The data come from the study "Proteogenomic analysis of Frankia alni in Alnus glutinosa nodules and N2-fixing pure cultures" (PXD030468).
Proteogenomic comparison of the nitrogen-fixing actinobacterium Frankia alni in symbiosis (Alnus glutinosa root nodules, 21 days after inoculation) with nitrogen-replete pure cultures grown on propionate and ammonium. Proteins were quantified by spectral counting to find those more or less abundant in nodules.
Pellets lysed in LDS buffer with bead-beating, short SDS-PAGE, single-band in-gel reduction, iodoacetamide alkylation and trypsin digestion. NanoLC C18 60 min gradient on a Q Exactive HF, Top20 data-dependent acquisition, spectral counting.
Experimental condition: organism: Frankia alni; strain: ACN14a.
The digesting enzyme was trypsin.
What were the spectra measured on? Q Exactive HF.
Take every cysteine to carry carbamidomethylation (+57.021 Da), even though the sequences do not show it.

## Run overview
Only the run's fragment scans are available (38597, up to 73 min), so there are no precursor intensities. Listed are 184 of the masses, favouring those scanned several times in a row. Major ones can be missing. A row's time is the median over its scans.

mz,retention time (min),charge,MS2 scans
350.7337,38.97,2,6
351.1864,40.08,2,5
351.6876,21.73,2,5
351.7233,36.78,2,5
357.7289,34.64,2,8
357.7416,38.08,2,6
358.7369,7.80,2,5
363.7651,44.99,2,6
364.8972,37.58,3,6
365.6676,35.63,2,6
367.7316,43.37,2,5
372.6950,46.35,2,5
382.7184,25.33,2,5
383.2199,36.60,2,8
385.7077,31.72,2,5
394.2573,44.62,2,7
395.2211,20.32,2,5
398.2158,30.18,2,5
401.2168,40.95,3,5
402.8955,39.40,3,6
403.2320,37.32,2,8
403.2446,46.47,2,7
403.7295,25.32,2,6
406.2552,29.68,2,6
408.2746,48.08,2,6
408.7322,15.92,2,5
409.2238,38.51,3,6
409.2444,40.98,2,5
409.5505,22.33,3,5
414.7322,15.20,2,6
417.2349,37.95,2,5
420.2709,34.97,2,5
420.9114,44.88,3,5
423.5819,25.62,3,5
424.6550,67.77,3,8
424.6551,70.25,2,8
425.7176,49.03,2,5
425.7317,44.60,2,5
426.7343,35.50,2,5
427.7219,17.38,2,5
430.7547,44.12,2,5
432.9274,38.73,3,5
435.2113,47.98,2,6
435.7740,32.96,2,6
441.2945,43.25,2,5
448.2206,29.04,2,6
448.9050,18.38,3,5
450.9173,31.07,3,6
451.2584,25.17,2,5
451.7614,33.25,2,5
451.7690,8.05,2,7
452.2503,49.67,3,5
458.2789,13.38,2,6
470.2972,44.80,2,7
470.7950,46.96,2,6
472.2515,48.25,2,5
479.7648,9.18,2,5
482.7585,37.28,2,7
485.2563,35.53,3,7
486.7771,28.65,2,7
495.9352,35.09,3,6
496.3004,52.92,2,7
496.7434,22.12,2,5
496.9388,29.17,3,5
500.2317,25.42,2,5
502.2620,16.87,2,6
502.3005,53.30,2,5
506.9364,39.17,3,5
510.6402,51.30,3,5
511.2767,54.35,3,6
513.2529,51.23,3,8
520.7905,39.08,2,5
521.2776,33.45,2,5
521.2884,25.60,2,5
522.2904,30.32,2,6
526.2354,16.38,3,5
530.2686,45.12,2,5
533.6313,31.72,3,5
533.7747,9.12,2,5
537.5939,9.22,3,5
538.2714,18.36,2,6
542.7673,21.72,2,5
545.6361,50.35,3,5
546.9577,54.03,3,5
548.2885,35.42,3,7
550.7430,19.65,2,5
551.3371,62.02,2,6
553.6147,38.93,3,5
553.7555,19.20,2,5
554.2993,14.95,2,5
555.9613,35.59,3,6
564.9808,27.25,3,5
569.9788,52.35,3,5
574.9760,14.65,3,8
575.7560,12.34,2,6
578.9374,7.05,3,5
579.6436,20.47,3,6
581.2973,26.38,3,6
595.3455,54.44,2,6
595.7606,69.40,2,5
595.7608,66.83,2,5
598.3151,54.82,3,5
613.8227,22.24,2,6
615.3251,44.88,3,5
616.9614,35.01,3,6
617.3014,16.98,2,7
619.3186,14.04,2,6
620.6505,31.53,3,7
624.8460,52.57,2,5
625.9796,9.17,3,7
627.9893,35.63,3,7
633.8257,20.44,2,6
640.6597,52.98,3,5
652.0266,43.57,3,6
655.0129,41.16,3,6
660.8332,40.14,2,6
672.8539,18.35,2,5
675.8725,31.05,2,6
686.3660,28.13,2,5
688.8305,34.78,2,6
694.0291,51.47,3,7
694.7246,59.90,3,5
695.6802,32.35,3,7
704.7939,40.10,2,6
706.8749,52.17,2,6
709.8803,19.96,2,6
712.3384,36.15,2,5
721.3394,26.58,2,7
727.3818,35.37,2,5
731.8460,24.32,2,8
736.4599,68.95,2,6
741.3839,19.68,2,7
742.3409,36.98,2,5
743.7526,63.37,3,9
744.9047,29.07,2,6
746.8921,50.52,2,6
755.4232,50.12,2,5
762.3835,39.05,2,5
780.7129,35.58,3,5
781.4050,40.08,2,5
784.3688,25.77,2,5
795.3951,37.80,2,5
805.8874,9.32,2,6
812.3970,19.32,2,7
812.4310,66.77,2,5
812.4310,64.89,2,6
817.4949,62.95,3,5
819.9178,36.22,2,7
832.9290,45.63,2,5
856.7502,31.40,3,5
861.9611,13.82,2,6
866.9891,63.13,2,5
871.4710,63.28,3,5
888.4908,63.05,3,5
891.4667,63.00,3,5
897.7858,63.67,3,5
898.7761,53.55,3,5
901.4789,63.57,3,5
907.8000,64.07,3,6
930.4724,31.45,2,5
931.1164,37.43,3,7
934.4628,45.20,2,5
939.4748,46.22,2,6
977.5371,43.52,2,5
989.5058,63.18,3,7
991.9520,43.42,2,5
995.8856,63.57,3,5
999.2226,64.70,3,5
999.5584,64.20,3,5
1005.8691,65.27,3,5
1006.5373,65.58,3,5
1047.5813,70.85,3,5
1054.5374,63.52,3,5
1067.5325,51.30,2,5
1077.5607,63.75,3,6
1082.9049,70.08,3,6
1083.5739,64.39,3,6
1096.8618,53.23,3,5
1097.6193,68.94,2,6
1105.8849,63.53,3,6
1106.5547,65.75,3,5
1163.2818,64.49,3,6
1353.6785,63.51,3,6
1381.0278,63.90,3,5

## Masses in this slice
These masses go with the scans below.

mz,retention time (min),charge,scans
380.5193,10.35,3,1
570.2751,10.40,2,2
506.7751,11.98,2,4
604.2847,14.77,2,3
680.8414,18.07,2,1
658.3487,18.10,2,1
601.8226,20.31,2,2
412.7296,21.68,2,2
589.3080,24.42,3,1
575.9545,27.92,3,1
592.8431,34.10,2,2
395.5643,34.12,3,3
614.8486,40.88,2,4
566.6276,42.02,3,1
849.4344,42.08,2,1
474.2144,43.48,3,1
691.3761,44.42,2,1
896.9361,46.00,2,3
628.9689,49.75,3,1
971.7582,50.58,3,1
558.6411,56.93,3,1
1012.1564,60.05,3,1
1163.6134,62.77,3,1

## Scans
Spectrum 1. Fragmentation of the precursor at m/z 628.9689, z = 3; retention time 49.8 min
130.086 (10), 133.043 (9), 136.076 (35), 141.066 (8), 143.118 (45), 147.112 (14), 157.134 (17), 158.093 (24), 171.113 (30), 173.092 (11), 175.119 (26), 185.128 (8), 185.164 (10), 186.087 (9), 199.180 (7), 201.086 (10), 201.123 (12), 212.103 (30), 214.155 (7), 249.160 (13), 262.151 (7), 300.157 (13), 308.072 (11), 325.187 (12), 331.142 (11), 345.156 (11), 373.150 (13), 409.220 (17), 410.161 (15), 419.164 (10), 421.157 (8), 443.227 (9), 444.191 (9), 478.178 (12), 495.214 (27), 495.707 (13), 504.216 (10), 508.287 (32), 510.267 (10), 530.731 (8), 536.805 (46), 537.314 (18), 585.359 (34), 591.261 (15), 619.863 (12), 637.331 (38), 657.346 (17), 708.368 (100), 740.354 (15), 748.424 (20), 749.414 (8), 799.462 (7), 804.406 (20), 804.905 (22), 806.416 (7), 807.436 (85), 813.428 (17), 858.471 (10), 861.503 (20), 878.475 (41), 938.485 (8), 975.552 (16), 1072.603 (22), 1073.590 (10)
Assigned peaks: 175.119: y1 | 262.151: y2 | 409.220: y3 | 508.287: y4 | 637.331: y5 | 708.368: y6 | 807.436: y7 | 878.475: y8 | 171.113: b2 | 331.142: b3 | 478.178: b4 | 591.261: b5 | 158.093: y1-NH3 | 143.118: a2 | 173.092: internal-TA | 201.086: internal-AE | 201.123: internal-IS | 300.157: internal-VAE | 308.072: internal-CM[Oxidation] | 421.157: internal-CM[Oxidation]I | 133.043: C(cam) immonium
ID: AVCM[Oxidation]ISNNTAVAEVFSR
Reliability: high

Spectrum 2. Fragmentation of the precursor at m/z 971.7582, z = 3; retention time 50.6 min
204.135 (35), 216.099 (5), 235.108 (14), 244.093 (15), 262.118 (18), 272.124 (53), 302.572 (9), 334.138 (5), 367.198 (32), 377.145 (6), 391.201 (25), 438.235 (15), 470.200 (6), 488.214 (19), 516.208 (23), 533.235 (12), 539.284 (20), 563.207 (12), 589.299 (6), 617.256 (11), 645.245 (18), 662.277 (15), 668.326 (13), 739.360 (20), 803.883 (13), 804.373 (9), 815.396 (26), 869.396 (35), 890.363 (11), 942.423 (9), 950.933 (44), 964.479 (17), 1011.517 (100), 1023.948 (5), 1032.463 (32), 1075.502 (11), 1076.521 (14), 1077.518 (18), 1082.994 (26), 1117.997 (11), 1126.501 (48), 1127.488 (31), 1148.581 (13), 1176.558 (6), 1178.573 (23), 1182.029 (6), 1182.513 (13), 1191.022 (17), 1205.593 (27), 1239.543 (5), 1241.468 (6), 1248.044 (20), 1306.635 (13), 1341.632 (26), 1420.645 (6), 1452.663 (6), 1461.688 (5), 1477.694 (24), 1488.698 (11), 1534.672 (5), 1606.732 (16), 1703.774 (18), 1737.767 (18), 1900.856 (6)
Assigned peaks: 204.135: y2 | 367.198: y3 | 438.235: y4 | 539.284: y5 | 668.326: y6 | 815.396: y7 | 1011.517: y9 | 1148.581: y10 | 1205.593: y11 | 1306.635: y12 | 1477.694: y14 | 739.360: y14^2 | 1606.732: y15 | 803.883: y15^2 | 869.396: y16^2 | 1900.856: y17 | 950.933: y17^2 | 1032.463: y18^2 | 1082.994: y19^2 | 1126.501: y20^2 | 1191.022: y21^2 | 1248.044: y22^2 | 272.124: b3 | 533.235: b5 | 662.277: b6 | 942.423: y17-NH3^2 | 1023.948: y18-NH3^2 | 1117.997: y20-NH3^2 | 1182.029: y21-H2O^2 | 1182.513: y21-NH3^2 | 1239.543: y22-NH3^2 | 516.208: b5-NH3 | 645.245: b6-NH3 | 216.099: internal-NT | 235.108: internal-AY | 244.093: internal-NE | 262.118: internal-FN | 377.145: internal-DFN
ID: VGDFNESTYYMEGNTGHPVFETAYGK
Reliability: high

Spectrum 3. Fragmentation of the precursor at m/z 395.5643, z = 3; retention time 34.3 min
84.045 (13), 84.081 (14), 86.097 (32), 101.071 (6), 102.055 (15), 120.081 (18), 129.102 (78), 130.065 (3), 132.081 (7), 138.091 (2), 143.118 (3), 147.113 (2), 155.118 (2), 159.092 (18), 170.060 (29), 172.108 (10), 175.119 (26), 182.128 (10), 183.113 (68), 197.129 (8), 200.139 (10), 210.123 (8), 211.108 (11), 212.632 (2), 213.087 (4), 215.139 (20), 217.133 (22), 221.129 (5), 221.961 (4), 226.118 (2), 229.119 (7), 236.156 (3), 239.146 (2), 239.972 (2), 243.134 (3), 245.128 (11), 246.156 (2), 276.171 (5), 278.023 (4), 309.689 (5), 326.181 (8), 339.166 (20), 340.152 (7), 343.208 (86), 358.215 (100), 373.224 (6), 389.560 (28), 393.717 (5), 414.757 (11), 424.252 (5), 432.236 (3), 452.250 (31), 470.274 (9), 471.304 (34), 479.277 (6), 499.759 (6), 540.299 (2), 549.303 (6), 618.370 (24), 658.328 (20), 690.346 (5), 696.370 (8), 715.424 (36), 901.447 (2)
Assigned peaks: 175.119: y1 | 246.156: y2 | 343.208: y3 | 172.108: y3^2 | 471.304: y4 | 236.156: y4^2 | 618.370: y5 | 309.689: y5^2 | 715.424: y6 | 358.215: y6^2 | 414.757: y7^2 | 479.277: y8^2 | 326.181: y3-NH3 | 210.123: b2-H2O | 211.108: b2-NH3 | 339.166: b3-H2O | 340.152: b3-NH3 | 452.250: b4-H2O | 549.303: b5-H2O | 696.370: b6-H2O | 101.071: a1 | 200.139: a2 | 389.560: p-H2O^3 | 215.139: internal-EI-CO | 217.133: internal-PF-CO | 229.119: internal-VE | 243.134: internal-EI | 245.128: internal-PF | 276.171: internal-FK | 373.224: internal-PFK | 470.274: internal-PFKP | 84.045: E-H2O immonium | 84.081: K-NH3 immonium | 86.097: L/I immonium | 102.055: E immonium | 120.081: F immonium
ID: QVEIPFKPAR
Reliability: high

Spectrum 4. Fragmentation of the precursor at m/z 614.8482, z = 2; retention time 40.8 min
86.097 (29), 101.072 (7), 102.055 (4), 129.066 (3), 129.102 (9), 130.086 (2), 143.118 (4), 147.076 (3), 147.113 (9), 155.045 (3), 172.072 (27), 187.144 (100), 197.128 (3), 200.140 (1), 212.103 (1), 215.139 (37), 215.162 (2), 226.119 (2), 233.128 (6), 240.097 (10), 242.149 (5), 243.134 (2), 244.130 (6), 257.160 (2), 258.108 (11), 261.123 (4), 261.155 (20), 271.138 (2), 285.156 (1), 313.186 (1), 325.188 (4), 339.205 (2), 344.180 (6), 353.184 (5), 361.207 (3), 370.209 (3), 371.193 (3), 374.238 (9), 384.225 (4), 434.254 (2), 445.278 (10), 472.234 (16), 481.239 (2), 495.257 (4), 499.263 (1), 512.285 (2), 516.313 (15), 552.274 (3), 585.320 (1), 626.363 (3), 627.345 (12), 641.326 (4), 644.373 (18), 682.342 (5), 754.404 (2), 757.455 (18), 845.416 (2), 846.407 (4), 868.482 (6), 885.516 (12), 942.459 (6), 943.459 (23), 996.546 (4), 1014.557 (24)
Assigned peaks: 644.373: y5 | 757.455: y6 | 1014.557: y8 | 215.139: b2 | 472.234: b4 | 585.320: b5 | 626.363: y5-H2O | 627.345: y5-NH3 | 868.482: y7-H2O | 996.546: y8-H2O | 499.263: y8-NH3^2 | 197.128: b2-H2O | 325.188: b3-H2O | 187.144: a2 | 240.097: internal-QE-H2O | 242.149: internal-LQ | 243.134: internal-EL | 258.108: internal-QE | 353.184: internal-LQE-H2O | 371.193: internal-LQE | 86.097: L/I immonium | 101.072: Q immonium | 102.055: E immonium
ID: TLQELLDLQR
Reliability: very low
Runners-up: TLEQLLDLQR (very low)

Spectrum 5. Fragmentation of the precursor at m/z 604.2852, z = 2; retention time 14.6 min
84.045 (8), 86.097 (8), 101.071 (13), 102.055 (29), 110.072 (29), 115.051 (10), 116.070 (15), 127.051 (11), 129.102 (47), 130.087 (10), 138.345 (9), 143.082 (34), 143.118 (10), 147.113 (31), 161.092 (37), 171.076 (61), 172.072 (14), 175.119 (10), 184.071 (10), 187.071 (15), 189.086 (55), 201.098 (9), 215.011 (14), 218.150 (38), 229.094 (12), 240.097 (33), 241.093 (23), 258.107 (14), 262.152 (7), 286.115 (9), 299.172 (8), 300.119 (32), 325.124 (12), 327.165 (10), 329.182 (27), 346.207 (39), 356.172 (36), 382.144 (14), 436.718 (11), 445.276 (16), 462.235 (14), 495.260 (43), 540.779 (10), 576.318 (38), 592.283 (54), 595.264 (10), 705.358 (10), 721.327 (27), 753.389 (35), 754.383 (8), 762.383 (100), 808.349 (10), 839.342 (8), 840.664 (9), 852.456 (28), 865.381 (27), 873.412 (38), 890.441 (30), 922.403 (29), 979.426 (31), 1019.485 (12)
Assigned peaks: 147.113: y1 | 218.150: y2 | 346.207: y3 | 445.276: y4 | 576.318: y5 | 705.358: y6 | 762.383: y7 | 890.441: y8 | 1019.485: y9 | 189.086: b2 | 129.102: y1-H2O | 130.087: y1-NH3 | 329.182: y3-NH3 | 873.412: y8-NH3 | 436.718: y8-H2O^2 | 171.076: b2-H2O | 300.119: b3-H2O | 161.092: a2 | 187.071: internal-GE | 240.097: internal-EQ-H2O | 258.107: internal-EQ | 299.172: internal-VQA | 84.045: E-H2O immonium | 101.071: Q immonium | 102.055: E immonium
ID: STEQGEMVQAK
Reliability: high

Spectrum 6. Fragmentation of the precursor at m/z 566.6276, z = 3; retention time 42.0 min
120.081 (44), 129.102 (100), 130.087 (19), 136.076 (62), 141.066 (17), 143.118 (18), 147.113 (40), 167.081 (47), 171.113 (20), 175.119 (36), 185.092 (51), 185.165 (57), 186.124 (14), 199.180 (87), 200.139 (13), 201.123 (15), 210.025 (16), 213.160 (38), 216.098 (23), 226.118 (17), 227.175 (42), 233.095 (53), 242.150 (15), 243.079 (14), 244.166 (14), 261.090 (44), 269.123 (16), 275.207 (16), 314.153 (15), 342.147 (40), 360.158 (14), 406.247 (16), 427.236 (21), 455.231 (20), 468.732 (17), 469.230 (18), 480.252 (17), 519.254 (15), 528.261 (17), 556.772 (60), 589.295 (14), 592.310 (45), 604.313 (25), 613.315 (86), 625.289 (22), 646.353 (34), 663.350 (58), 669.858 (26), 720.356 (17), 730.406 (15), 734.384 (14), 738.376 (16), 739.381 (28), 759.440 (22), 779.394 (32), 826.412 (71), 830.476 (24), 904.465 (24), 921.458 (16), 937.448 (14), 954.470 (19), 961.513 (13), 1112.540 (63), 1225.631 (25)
Assigned peaks: 147.113: y1 | 275.207: y2 | 406.247: y3 | 592.310: y5 | 663.350: y6 | 826.412: y7 | 954.470: y8 | 528.261: y9^2 | 1112.540: y10 | 556.772: y10^2 | 1225.631: y11 | 613.315: y11^2 | 669.858: y12^2 | 261.090: b2 | 360.158: b3 | 129.102: y1-H2O | 130.087: y1-NH3 | 937.448: y8-NH3 | 468.732: y8-H2O^2 | 469.230: y8-NH3^2 | 519.254: y9-H2O^2 | 604.313: y11-H2O^2 | 243.079: b2-H2O | 342.147: b3-H2O | 455.231: b4-H2O | 233.095: a2 | 143.118: internal-LG-CO | 171.113: internal-LG | 185.165: internal-VI-CO | 199.180: internal-IL-CO | 213.160: internal-VI | 227.175: internal-IL | 136.076: Y immonium
ID: EMVILGTQYAGEMKK
Reliability: high

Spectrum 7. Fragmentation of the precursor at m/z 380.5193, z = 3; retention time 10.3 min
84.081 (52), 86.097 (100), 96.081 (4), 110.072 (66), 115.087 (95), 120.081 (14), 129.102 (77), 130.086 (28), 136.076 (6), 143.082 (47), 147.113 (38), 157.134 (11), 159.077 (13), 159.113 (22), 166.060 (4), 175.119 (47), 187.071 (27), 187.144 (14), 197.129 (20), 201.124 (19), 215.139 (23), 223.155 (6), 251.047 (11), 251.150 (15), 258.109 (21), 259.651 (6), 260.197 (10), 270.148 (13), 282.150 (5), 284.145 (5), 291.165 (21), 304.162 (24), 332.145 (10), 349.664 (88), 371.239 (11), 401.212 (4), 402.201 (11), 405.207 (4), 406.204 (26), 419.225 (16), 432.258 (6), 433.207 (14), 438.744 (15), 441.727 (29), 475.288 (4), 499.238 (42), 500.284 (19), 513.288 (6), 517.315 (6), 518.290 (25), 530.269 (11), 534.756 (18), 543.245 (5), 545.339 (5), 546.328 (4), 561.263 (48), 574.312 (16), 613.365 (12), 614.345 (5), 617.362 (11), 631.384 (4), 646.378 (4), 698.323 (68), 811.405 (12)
Assigned peaks: 175.119: y1 | 304.162: y2 | 433.207: y3 | 561.263: y4 | 698.323: y5 | 349.664: y5^2 | 811.405: y6 | 406.204: y6^2 | 441.727: y7^2 | 499.238: y8^2 | 534.756: y9^2 | 143.082: b2 | 258.109: b3 | 115.087: a2 | 159.077: internal-AD-CO | 187.071: internal-AD | 223.155: internal-LH-CO | 251.150: internal-LH | 86.097: L/I immonium | 110.072: H immonium
ID: AADALHQEER
Reliability: high

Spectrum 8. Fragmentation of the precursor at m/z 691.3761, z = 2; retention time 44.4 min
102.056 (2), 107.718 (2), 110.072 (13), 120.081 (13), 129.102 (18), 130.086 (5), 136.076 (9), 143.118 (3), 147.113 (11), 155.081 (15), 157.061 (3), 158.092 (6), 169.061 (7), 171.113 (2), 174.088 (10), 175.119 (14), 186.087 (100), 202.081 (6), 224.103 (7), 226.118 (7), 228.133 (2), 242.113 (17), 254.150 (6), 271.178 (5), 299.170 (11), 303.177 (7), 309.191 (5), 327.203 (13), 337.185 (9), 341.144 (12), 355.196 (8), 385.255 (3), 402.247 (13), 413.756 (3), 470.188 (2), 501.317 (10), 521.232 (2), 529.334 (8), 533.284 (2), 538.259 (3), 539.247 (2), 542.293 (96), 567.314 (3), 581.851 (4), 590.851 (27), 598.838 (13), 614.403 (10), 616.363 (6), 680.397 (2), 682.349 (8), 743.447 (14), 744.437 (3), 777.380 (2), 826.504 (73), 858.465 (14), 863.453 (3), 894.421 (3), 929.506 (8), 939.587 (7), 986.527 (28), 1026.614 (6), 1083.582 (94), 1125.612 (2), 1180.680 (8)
Assigned peaks: 175.119: y1 | 303.177: y2 | 402.247: y3 | 501.317: y4 | 614.403: y5 | 858.465: y7 | 929.506: y8 | 986.527: y9 | 1083.582: y10 | 542.293: y10^2 | 598.838: y11^2 | 186.087: b2 | 299.170: b3 | 533.284: y10-H2O^2 | 169.061: b2-NH3 | 158.092: a2 | 271.178: a3 | 155.081: internal-PG | 226.118: internal-PGA | 228.133: internal-NL | 327.203: internal-VVQ | 470.188: internal-PGAEN[Deamidated] | 102.056: E immonium
ID: ANLPGAEN[Deamidated]LVVQR
Reliability: fairly high

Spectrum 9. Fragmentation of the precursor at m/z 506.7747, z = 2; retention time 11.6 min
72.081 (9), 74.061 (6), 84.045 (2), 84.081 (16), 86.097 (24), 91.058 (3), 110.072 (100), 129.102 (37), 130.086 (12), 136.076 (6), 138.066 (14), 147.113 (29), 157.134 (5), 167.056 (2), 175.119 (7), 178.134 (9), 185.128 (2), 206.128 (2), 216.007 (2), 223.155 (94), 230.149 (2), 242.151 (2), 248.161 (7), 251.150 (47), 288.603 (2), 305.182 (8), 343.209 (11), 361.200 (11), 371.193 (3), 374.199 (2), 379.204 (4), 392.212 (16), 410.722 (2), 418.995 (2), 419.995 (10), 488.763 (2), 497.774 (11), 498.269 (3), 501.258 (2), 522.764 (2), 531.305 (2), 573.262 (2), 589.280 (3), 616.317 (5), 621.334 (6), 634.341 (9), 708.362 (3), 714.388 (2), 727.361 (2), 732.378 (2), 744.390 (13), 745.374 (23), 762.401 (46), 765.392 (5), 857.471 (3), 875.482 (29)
Assigned peaks: 147.113: y1 | 248.161: y2 | 305.182: y3 | 392.212: y4 | 634.341: y6 | 762.401: y7 | 875.482: y8 | 251.150: b2 | 379.204: b3 | 621.334: b5 | 708.362: b6 | 765.392: b7 | 129.102: y1-H2O | 130.086: y1-NH3 | 230.149: y2-H2O | 374.199: y4-H2O | 744.390: y7-H2O | 745.374: y7-NH3 | 857.471: y8-H2O | 361.200: b3-H2O | 223.155: a2 | 497.774: p-H2O^2 | 242.151: internal-IQ | 371.193: internal-IQE | 74.061: T immonium | 84.045: E-H2O immonium | 84.081: K-NH3 immonium | 86.097: L/I immonium | 110.072: H immonium
ID: HIQEISGTK
Reliability: high

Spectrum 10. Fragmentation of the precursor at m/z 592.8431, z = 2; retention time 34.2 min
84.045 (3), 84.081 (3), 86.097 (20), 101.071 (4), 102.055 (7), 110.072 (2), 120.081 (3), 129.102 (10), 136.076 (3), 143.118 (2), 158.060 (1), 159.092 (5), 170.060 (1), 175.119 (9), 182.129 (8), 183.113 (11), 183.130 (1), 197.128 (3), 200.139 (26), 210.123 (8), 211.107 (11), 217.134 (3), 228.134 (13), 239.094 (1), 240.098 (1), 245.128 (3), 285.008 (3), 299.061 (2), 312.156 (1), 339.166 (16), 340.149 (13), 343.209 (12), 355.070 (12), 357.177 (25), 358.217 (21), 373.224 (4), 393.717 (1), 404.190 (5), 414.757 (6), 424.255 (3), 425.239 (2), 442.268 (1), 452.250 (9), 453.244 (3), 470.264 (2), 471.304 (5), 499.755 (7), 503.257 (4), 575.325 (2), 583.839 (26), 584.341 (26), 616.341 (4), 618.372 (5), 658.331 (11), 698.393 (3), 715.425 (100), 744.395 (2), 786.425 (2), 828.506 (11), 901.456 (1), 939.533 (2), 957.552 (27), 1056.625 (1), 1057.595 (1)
Same neutral mass as scan 3, in a different charge state and at about the same time. Recurring here: scan 3's y1, y3, y4, y5, y6, y6^2 and y7^2.
Assigned peaks: 175.119: y1 | 343.209: y3 | 471.304: y4 | 618.372: y5 | 715.425: y6 | 358.217: y6^2 | 828.506: y7 | 414.757: y7^2 | 957.552: y8 | 1056.625: y9 | 228.134: b2 | 357.177: b3 | 470.264: b4 | 939.533: b8 | 698.393: y6-NH3 | 210.123: b2-H2O | 211.107: b2-NH3 | 339.166: b3-H2O | 340.149: b3-NH3 | 452.250: b4-H2O | 101.071: a1 | 200.139: a2 | 442.268: a4 | 583.839: p-H2O^2 | 217.134: internal-PF-CO | 245.128: internal-PF | 373.224: internal-PFK | 84.045: E-H2O immonium | 84.081: K-NH3 immonium | 86.097: L/I immonium | 102.055: E immonium | 120.081: F immonium | 584.341: p-H2O^2 M+1
ID: QVEIPFKPAR
Reliability: high

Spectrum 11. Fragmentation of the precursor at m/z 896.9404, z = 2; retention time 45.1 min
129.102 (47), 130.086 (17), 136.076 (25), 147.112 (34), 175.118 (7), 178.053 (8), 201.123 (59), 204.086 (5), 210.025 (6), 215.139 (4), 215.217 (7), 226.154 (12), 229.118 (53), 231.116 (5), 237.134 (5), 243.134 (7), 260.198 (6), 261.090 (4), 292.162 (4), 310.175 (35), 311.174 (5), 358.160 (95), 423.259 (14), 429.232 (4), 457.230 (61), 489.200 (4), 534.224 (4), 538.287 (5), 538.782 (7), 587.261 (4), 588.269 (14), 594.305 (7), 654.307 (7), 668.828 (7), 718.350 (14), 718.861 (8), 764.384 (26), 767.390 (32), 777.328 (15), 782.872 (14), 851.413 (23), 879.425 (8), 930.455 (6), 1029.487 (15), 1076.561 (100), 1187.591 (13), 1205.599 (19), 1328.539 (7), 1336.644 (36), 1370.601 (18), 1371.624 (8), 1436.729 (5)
Assigned peaks: 147.112: y1 | 310.175: y2 | 423.259: y3 | 538.287: y4 | 764.384: y6 | 851.413: y7 | 1076.561: y9 | 538.782: y9^2 | 1205.599: y10 | 1336.644: y11 | 668.828: y11^2 | 718.350: y12^2 | 782.872: y13^2 | 229.118: b2 | 358.160: b3 | 457.230: b4 | 588.269: b5 | 1029.487: b9 | 1370.601: b12 | 129.102: y1-H2O | 130.086: y1-NH3 | 292.162: y2-H2O | 1187.591: y10-H2O | 594.305: y10-H2O^2 | 201.123: a2 | 429.232: a4 | 215.139: internal-IE-CO | 226.154: internal-PK | 231.116: internal-VM | 243.134: internal-IE | 261.090: internal-ME | 489.200: internal-EVME | 654.307: internal-PKSPED | 136.076: Y immonium
ID: DIEVMEPKSPEDIYK
Reliability: high

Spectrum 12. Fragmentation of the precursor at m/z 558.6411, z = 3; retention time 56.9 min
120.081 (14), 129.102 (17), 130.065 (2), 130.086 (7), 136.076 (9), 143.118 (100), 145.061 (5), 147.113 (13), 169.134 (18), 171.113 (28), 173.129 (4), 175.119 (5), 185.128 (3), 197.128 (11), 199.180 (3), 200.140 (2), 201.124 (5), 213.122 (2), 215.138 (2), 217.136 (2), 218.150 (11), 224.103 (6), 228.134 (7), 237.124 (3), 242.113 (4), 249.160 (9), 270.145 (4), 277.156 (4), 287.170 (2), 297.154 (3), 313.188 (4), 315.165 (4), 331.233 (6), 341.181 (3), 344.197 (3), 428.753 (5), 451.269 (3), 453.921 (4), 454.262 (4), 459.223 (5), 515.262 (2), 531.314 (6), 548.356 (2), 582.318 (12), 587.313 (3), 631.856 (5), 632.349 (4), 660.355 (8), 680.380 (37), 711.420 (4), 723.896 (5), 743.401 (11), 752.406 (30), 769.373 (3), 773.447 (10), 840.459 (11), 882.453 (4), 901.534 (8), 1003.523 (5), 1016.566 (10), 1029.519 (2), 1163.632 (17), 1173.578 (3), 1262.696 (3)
Assigned peaks: 147.113: y1 | 218.150: y2 | 331.233: y3 | 531.314: y5 | 660.355: y6 | 773.447: y7 | 901.534: y8 | 451.269: y8^2 | 1016.566: y9 | 1163.632: y10 | 582.318: y10^2 | 1262.696: y11 | 631.856: y11^2 | 680.380: y12^2 | 723.896: y13^2 | 752.406: y14^2 | 171.113: b2 | 228.134: b3 | 315.165: b4 | 129.102: y1-H2O | 130.086: y1-NH3 | 201.124: y2-NH3 | 743.401: y14-H2O^2 | 297.154: b4-H2O | 143.118: a2 | 200.140: a3 | 287.170: a4 | 145.061: internal-GS | 169.134: internal-PV-CO | 185.128: internal-LA | 197.128: internal-PV | 224.103: internal-GSP-H2O | 242.113: internal-GSP | 341.181: internal-GSPV | 344.197: internal-PVF | 459.223: internal-PVFD | 120.081: F immonium
ID: GLGSPVFDKLEAELAK
Reliability: fairly high

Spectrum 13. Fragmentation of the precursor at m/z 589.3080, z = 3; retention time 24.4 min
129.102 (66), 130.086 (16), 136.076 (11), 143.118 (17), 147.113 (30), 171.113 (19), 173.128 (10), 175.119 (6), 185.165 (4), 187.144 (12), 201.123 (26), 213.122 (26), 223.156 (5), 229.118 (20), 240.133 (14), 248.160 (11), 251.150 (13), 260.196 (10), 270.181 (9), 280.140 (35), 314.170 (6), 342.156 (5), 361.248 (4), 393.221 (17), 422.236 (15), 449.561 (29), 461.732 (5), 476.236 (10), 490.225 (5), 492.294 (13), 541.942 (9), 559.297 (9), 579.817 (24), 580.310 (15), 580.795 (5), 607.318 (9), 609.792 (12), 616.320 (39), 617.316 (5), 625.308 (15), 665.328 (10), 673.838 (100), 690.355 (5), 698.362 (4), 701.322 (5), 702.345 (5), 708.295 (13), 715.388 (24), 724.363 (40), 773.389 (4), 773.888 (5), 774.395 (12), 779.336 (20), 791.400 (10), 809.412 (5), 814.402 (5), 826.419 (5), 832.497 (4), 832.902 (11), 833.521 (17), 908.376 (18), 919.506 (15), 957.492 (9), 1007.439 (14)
Assigned peaks: 147.113: y1 | 422.236: y3 | 559.297: y4 | 616.320: y5 | 715.388: y6 | 957.492: y8 | 541.942: y14^3 | 280.140: b3 | 393.221: b4 | 492.294: b5 | 607.318: b6 | 809.412: b8 | 129.102: y1-H2O | 130.086: y1-NH3 | 698.362: y6-NH3 | 826.419: y7-NH3 | 690.355: b7-H2O | 791.400: b8-H2O | 342.156: internal-GHF
ID: AAHLVDTTNQVGHFQK
Reliability: fairly high

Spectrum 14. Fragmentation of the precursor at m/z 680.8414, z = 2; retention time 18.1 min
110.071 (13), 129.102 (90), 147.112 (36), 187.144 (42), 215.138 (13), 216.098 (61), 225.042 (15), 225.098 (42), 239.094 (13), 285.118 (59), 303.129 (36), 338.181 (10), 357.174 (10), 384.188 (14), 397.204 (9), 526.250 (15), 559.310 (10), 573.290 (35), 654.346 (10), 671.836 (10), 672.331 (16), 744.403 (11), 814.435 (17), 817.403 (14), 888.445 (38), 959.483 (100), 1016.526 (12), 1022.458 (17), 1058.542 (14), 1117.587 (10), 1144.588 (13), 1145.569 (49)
Assigned peaks: 147.112: y1 | 397.204: y3 | 526.250: y4 | 654.346: y5 | 817.403: y6 | 888.445: y7 | 959.483: y8 | 1058.542: y9 | 1145.569: y10 | 573.290: y10^2 | 216.098: b2 | 303.129: b3 | 129.102: y1-H2O | 285.118: b3-H2O | 384.188: b4-H2O | 671.836: p-H2O^2 | 672.331: p-NH3^2
ID: TNSVAAYKEYSK
Reliability: high

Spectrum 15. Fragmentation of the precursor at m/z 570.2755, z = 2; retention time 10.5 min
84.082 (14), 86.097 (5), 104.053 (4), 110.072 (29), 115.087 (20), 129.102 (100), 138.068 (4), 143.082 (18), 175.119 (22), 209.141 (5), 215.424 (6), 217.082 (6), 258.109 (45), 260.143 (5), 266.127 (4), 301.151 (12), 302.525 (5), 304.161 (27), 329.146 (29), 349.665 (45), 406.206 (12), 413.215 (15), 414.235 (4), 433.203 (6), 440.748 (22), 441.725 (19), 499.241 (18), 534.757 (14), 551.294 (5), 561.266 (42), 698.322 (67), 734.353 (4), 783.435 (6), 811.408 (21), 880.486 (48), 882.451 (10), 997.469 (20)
The same neutral mass as scan 7, at another charge and at about the same time. The peaks in common include that scan's y4, y5, y5^2, y6, y6^2, y7^2, y8^2 and y9^2.
Assigned peaks: 175.119: y1 | 304.161: y2 | 433.203: y3 | 561.266: y4 | 698.322: y5 | 349.665: y5^2 | 811.408: y6 | 406.206: y6^2 | 882.451: y7 | 441.725: y7^2 | 997.469: y8 | 499.241: y8^2 | 534.757: y9^2 | 143.082: b2 | 258.109: b3 | 329.146: b4 | 115.087: a2 | 301.151: a4 | 266.127: internal-HQ | 86.097: L/I immonium | 110.072: H immonium
ID: AADALHQEER
Reliability: high

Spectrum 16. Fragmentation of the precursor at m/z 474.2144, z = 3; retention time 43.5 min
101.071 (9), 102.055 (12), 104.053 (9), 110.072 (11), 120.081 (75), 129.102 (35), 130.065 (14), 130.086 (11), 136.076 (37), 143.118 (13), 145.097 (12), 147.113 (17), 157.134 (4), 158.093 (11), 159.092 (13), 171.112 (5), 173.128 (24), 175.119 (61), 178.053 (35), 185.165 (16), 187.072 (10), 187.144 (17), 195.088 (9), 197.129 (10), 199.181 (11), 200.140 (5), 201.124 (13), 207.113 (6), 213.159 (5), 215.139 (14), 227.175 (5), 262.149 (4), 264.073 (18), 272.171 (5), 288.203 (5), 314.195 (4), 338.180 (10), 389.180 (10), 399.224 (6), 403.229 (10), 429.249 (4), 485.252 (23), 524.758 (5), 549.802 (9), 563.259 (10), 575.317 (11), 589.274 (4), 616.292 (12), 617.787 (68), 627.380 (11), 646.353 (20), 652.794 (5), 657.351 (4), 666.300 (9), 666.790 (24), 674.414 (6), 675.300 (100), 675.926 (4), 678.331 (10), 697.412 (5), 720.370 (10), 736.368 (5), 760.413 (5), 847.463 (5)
Assigned peaks: none made
ID: none found

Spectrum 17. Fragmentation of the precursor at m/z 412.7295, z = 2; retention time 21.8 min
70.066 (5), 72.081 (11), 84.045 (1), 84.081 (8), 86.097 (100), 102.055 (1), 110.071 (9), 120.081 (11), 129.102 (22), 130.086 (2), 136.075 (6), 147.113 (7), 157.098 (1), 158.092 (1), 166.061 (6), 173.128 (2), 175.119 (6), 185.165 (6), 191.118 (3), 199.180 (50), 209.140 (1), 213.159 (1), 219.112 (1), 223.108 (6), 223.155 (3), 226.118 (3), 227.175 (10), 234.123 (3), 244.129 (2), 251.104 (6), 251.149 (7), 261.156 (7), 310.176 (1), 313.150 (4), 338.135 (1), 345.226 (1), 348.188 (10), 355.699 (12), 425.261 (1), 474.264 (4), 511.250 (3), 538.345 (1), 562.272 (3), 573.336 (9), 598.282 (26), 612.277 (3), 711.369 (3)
Assigned peaks: 147.113: y1 | 261.156: y2 | 511.250: y4 | 598.282: y5 | 711.369: y6 | 227.175: b2 | 129.102: y1-H2O | 130.086: y1-NH3 | 244.129: y2-NH3 | 199.180: a2 | 223.108: internal-SY-CO | 251.104: internal-SY | 338.135: internal-SSY | 84.081: K-NH3 immonium | 86.097: L/I immonium | 136.075: Y immonium
ID: LLSSYNK
Reliability: low
Runners-up: IISSYNK (low)

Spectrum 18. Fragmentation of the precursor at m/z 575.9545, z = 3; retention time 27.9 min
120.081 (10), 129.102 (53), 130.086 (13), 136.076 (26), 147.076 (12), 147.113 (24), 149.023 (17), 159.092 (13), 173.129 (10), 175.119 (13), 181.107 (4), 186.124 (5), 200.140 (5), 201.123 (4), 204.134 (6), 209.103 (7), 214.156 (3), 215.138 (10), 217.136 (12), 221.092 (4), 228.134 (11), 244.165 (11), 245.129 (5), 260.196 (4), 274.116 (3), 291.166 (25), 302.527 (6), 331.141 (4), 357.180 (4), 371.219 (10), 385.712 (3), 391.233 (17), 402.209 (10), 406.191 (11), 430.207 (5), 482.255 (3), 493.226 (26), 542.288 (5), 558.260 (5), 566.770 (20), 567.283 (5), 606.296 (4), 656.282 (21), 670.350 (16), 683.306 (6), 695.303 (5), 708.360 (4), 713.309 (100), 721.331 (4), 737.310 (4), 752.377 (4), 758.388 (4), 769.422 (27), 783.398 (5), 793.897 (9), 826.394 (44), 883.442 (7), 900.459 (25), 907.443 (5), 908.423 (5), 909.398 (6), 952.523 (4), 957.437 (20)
Assigned peaks: 147.113: y1 | 204.134: y2 | 291.166: y3 | 406.191: y4 | 493.226: y5 | 656.282: y6 | 713.309: y7 | 826.394: y8 | 957.437: y9 | 228.134: b2 | 670.350: b6 | 769.422: b7 | 900.459: b8 | 129.102: y1-H2O | 130.086: y1-NH3 | 186.124: y2-H2O | 695.303: y7-H2O | 883.442: b8-NH3 | 200.140: a2 | 221.092: internal-GY | 136.076: Y immonium
ID: INGKQEVMIGYSDSGK
Reliability: high

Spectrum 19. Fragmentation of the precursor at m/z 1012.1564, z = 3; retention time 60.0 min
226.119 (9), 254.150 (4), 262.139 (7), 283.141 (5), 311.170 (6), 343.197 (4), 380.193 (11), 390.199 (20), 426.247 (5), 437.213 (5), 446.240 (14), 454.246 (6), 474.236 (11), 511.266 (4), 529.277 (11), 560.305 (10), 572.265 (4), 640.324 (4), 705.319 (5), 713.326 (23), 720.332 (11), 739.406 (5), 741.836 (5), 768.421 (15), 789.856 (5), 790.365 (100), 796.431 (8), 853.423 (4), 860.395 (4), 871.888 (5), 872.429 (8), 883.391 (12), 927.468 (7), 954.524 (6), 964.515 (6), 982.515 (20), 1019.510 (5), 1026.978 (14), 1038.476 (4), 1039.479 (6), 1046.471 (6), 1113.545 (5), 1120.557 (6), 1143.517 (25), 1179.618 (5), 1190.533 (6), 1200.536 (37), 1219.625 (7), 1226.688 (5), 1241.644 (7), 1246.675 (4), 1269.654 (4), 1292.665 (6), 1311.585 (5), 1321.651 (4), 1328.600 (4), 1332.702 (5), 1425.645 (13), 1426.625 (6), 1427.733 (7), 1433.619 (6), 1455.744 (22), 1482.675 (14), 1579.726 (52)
Assigned peaks: 262.139: y2 | 390.199: y4 | 560.305: y6 | 720.332: y7 | 883.391: y8 | 1046.471: y9 | 1143.517: y10 | 572.265: y10^2 | 1200.536: y11 | 1328.600: y12 | 1425.645: y13 | 713.326: y13^2 | 1482.675: y14 | 741.836: y14^2 | 1579.726: y15 | 790.365: y15^2 | 871.888: y16^2 | 343.197: b3 | 529.277: b4 | 1292.665: b12 | 1455.744: b13 | 1311.585: y12-NH3 | 511.266: b4-H2O | 226.119: internal-PQ | 254.150: internal-PVG | 283.141: internal-GPQ | 380.193: internal-PGPQ | 437.213: internal-PGPQG | 454.246: internal-GWPI
ID: DVKWPVGWPIGGYPGPQGPYYCGIGADK
Reliability: high

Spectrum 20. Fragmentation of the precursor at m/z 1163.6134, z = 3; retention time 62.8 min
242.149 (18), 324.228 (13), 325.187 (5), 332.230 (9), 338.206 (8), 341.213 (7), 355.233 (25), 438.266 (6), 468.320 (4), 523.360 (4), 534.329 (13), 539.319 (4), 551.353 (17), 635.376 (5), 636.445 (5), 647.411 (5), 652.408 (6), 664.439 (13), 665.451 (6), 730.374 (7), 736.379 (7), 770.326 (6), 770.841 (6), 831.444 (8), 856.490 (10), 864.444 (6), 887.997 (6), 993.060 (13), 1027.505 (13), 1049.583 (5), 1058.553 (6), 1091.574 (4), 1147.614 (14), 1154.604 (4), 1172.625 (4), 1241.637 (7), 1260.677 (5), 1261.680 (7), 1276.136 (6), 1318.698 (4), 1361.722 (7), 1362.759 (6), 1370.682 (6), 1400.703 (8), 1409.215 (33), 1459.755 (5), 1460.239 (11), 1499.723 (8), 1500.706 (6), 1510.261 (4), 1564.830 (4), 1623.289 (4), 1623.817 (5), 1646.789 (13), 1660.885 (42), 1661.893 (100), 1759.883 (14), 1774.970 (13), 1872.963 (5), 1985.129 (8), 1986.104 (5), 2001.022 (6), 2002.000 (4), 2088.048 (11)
Assigned peaks: none made
ID: unassigned

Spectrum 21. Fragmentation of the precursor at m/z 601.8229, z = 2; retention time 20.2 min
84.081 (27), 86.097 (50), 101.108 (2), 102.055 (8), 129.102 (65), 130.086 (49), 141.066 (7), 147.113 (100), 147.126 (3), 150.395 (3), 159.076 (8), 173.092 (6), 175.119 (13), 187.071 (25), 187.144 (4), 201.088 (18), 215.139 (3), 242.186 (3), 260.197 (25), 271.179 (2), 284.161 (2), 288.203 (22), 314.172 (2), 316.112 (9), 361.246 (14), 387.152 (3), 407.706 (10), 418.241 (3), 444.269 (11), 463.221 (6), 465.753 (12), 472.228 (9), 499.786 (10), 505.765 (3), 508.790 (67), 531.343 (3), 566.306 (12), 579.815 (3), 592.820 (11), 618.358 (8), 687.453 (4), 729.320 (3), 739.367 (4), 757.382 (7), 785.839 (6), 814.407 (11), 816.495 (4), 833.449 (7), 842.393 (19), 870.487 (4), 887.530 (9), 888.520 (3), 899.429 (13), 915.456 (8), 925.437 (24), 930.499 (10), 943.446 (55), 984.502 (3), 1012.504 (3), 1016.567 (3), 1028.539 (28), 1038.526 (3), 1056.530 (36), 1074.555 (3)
Assigned peaks: 147.113: y1 | 260.197: y2 | 361.246: y3 | 531.343: y5 | 687.453: y6 | 816.495: y7 | 887.530: y8 | 444.269: y8^2 | 1016.567: y9 | 508.790: y9^2 | 566.306: y10^2 | 187.071: b2 | 316.112: b3 | 387.152: b4 | 729.320: b7 | 842.393: b8 | 943.446: b9 | 472.228: b9^2 | 1056.530: b10 | 129.102: y1-H2O | 130.086: y1-NH3 | 242.186: y2-H2O | 499.786: y9-H2O^2 | 925.437: b9-H2O | 463.221: b9-H2O^2 | 1038.526: b10-H2O | 159.076: a2 | 814.407: a8 | 915.456: a9 | 1028.539: a10 | 592.820: p-H2O^2 | 173.092: internal-EA-CO | 187.144: internal-IT-CO | 201.088: internal-EA | 215.139: internal-IT | 84.081: K-NH3 immonium | 86.097: L/I immonium | 101.108: K immonium | 102.055: E immonium
ID: ADEAERGITIK
Reliability: high

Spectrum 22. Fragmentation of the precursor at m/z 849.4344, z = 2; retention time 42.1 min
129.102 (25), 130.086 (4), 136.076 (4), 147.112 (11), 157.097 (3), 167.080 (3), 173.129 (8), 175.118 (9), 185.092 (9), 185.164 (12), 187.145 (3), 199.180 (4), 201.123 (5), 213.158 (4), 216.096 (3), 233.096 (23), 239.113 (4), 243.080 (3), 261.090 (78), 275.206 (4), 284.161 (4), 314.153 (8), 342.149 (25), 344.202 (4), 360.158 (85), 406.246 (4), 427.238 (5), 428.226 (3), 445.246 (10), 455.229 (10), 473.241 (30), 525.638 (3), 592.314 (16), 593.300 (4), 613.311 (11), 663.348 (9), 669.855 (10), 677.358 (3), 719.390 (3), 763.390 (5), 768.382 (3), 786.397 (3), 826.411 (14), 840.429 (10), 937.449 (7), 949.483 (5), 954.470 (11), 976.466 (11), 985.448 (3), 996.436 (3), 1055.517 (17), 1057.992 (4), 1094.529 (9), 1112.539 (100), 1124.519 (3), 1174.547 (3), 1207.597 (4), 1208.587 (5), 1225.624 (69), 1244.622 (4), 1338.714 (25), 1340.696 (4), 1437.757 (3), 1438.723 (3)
Same neutral mass as scan 6, at another charge and at about the same time. Recurring here: scan 6's y5, y6, y7, y8, y10, y11, y11^2 and y12^2.
Assigned peaks: 147.112: y1 | 275.206: y2 | 406.246: y3 | 592.314: y5 | 663.348: y6 | 826.411: y7 | 954.470: y8 | 1055.517: y9 | 1112.539: y10 | 1225.624: y11 | 613.311: y11^2 | 1338.714: y12 | 669.855: y12^2 | 719.390: y13^2 | 261.090: b2 | 360.158: b3 | 473.241: b4 | 129.102: y1-H2O | 130.086: y1-NH3 | 937.449: y8-NH3 | 1094.529: y10-H2O | 1208.587: y11-NH3 | 243.080: b2-H2O | 342.149: b3-H2O | 455.229: b4-H2O | 233.096: a2 | 445.246: a4 | 840.429: p-H2O^2 | 185.164: internal-VI-CO | 213.158: internal-VI | 344.202: internal-MVI | 136.076: Y immonium
ID: EMVILGTQYAGEMKK
Reliability: high

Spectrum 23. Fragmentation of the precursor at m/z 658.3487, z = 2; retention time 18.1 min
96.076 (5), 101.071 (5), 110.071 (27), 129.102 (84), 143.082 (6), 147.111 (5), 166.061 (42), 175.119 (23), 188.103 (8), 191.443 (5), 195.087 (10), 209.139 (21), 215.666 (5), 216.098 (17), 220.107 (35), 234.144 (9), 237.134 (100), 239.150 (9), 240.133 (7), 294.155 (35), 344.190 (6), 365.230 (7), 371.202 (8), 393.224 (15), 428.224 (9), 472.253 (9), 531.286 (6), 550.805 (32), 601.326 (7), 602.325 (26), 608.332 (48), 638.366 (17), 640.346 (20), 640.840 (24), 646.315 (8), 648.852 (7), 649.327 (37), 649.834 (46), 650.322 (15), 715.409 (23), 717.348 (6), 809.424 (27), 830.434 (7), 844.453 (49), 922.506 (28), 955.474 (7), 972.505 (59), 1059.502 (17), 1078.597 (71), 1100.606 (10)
Assigned peaks: 175.119: y1 | 531.286: y4 | 602.325: y5 | 715.409: y6 | 844.453: y7 | 972.505: y8 | 1100.606: y9 | 550.805: y9^2 | 601.326: y10^2 | 216.098: b2 | 344.190: b3 | 472.253: b4 | 955.474: y8-NH3 | 188.103: a2 | 649.834: p-NH3^2 | 101.071: Q immonium
ID: NTKQEIAEINR
Reliability: fairly high
Probably co-isolated: VHGVIGNPIGHSK (2+, m/z 657.87): 147.111: y1 | 234.144: y2 | 237.134: b2 | 294.155: b3 | 371.202: y3 | 393.224: b4 | 428.224: y4 | 638.366: y6 | 809.424: y8 | 922.506: y9 | 1078.597: y11

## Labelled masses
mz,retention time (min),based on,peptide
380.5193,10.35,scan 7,AADALHQEER
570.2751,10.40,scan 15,AADALHQEER
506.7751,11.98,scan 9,HIQEISGTK
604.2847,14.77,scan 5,STEQGEMVQAK
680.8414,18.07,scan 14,TNSVAAYKEYSK
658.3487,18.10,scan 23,NTKQEIAEINR
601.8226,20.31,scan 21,ADEAERGITIK
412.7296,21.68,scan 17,LLSSYNK (only a guess)
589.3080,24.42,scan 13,AAHLVDTTNQVGHFQK
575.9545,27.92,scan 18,INGKQEVMIGYSDSGK
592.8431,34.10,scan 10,QVEIPFKPAR
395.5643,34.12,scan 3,QVEIPFKPAR
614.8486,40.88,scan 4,TLQELLDLQR (only a guess)
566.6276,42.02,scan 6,EMVILGTQYAGEMKK
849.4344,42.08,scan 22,EMVILGTQYAGEMKK
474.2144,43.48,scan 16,unassigned
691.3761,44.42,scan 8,ANLPGAEN[Deamidated]LVVQR
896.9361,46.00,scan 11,DIEVMEPKSPEDIYK
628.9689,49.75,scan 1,AVCM[Oxidation]ISNNTAVAEVFSR
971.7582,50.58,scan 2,VGDFNESTYYMEGNTGHPVFETAYGK
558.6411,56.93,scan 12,GLGSPVFDKLEAELAK
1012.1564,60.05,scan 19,DVKWPVGWPIGGYPGPQGPYYCGIGADK
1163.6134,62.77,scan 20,unassigned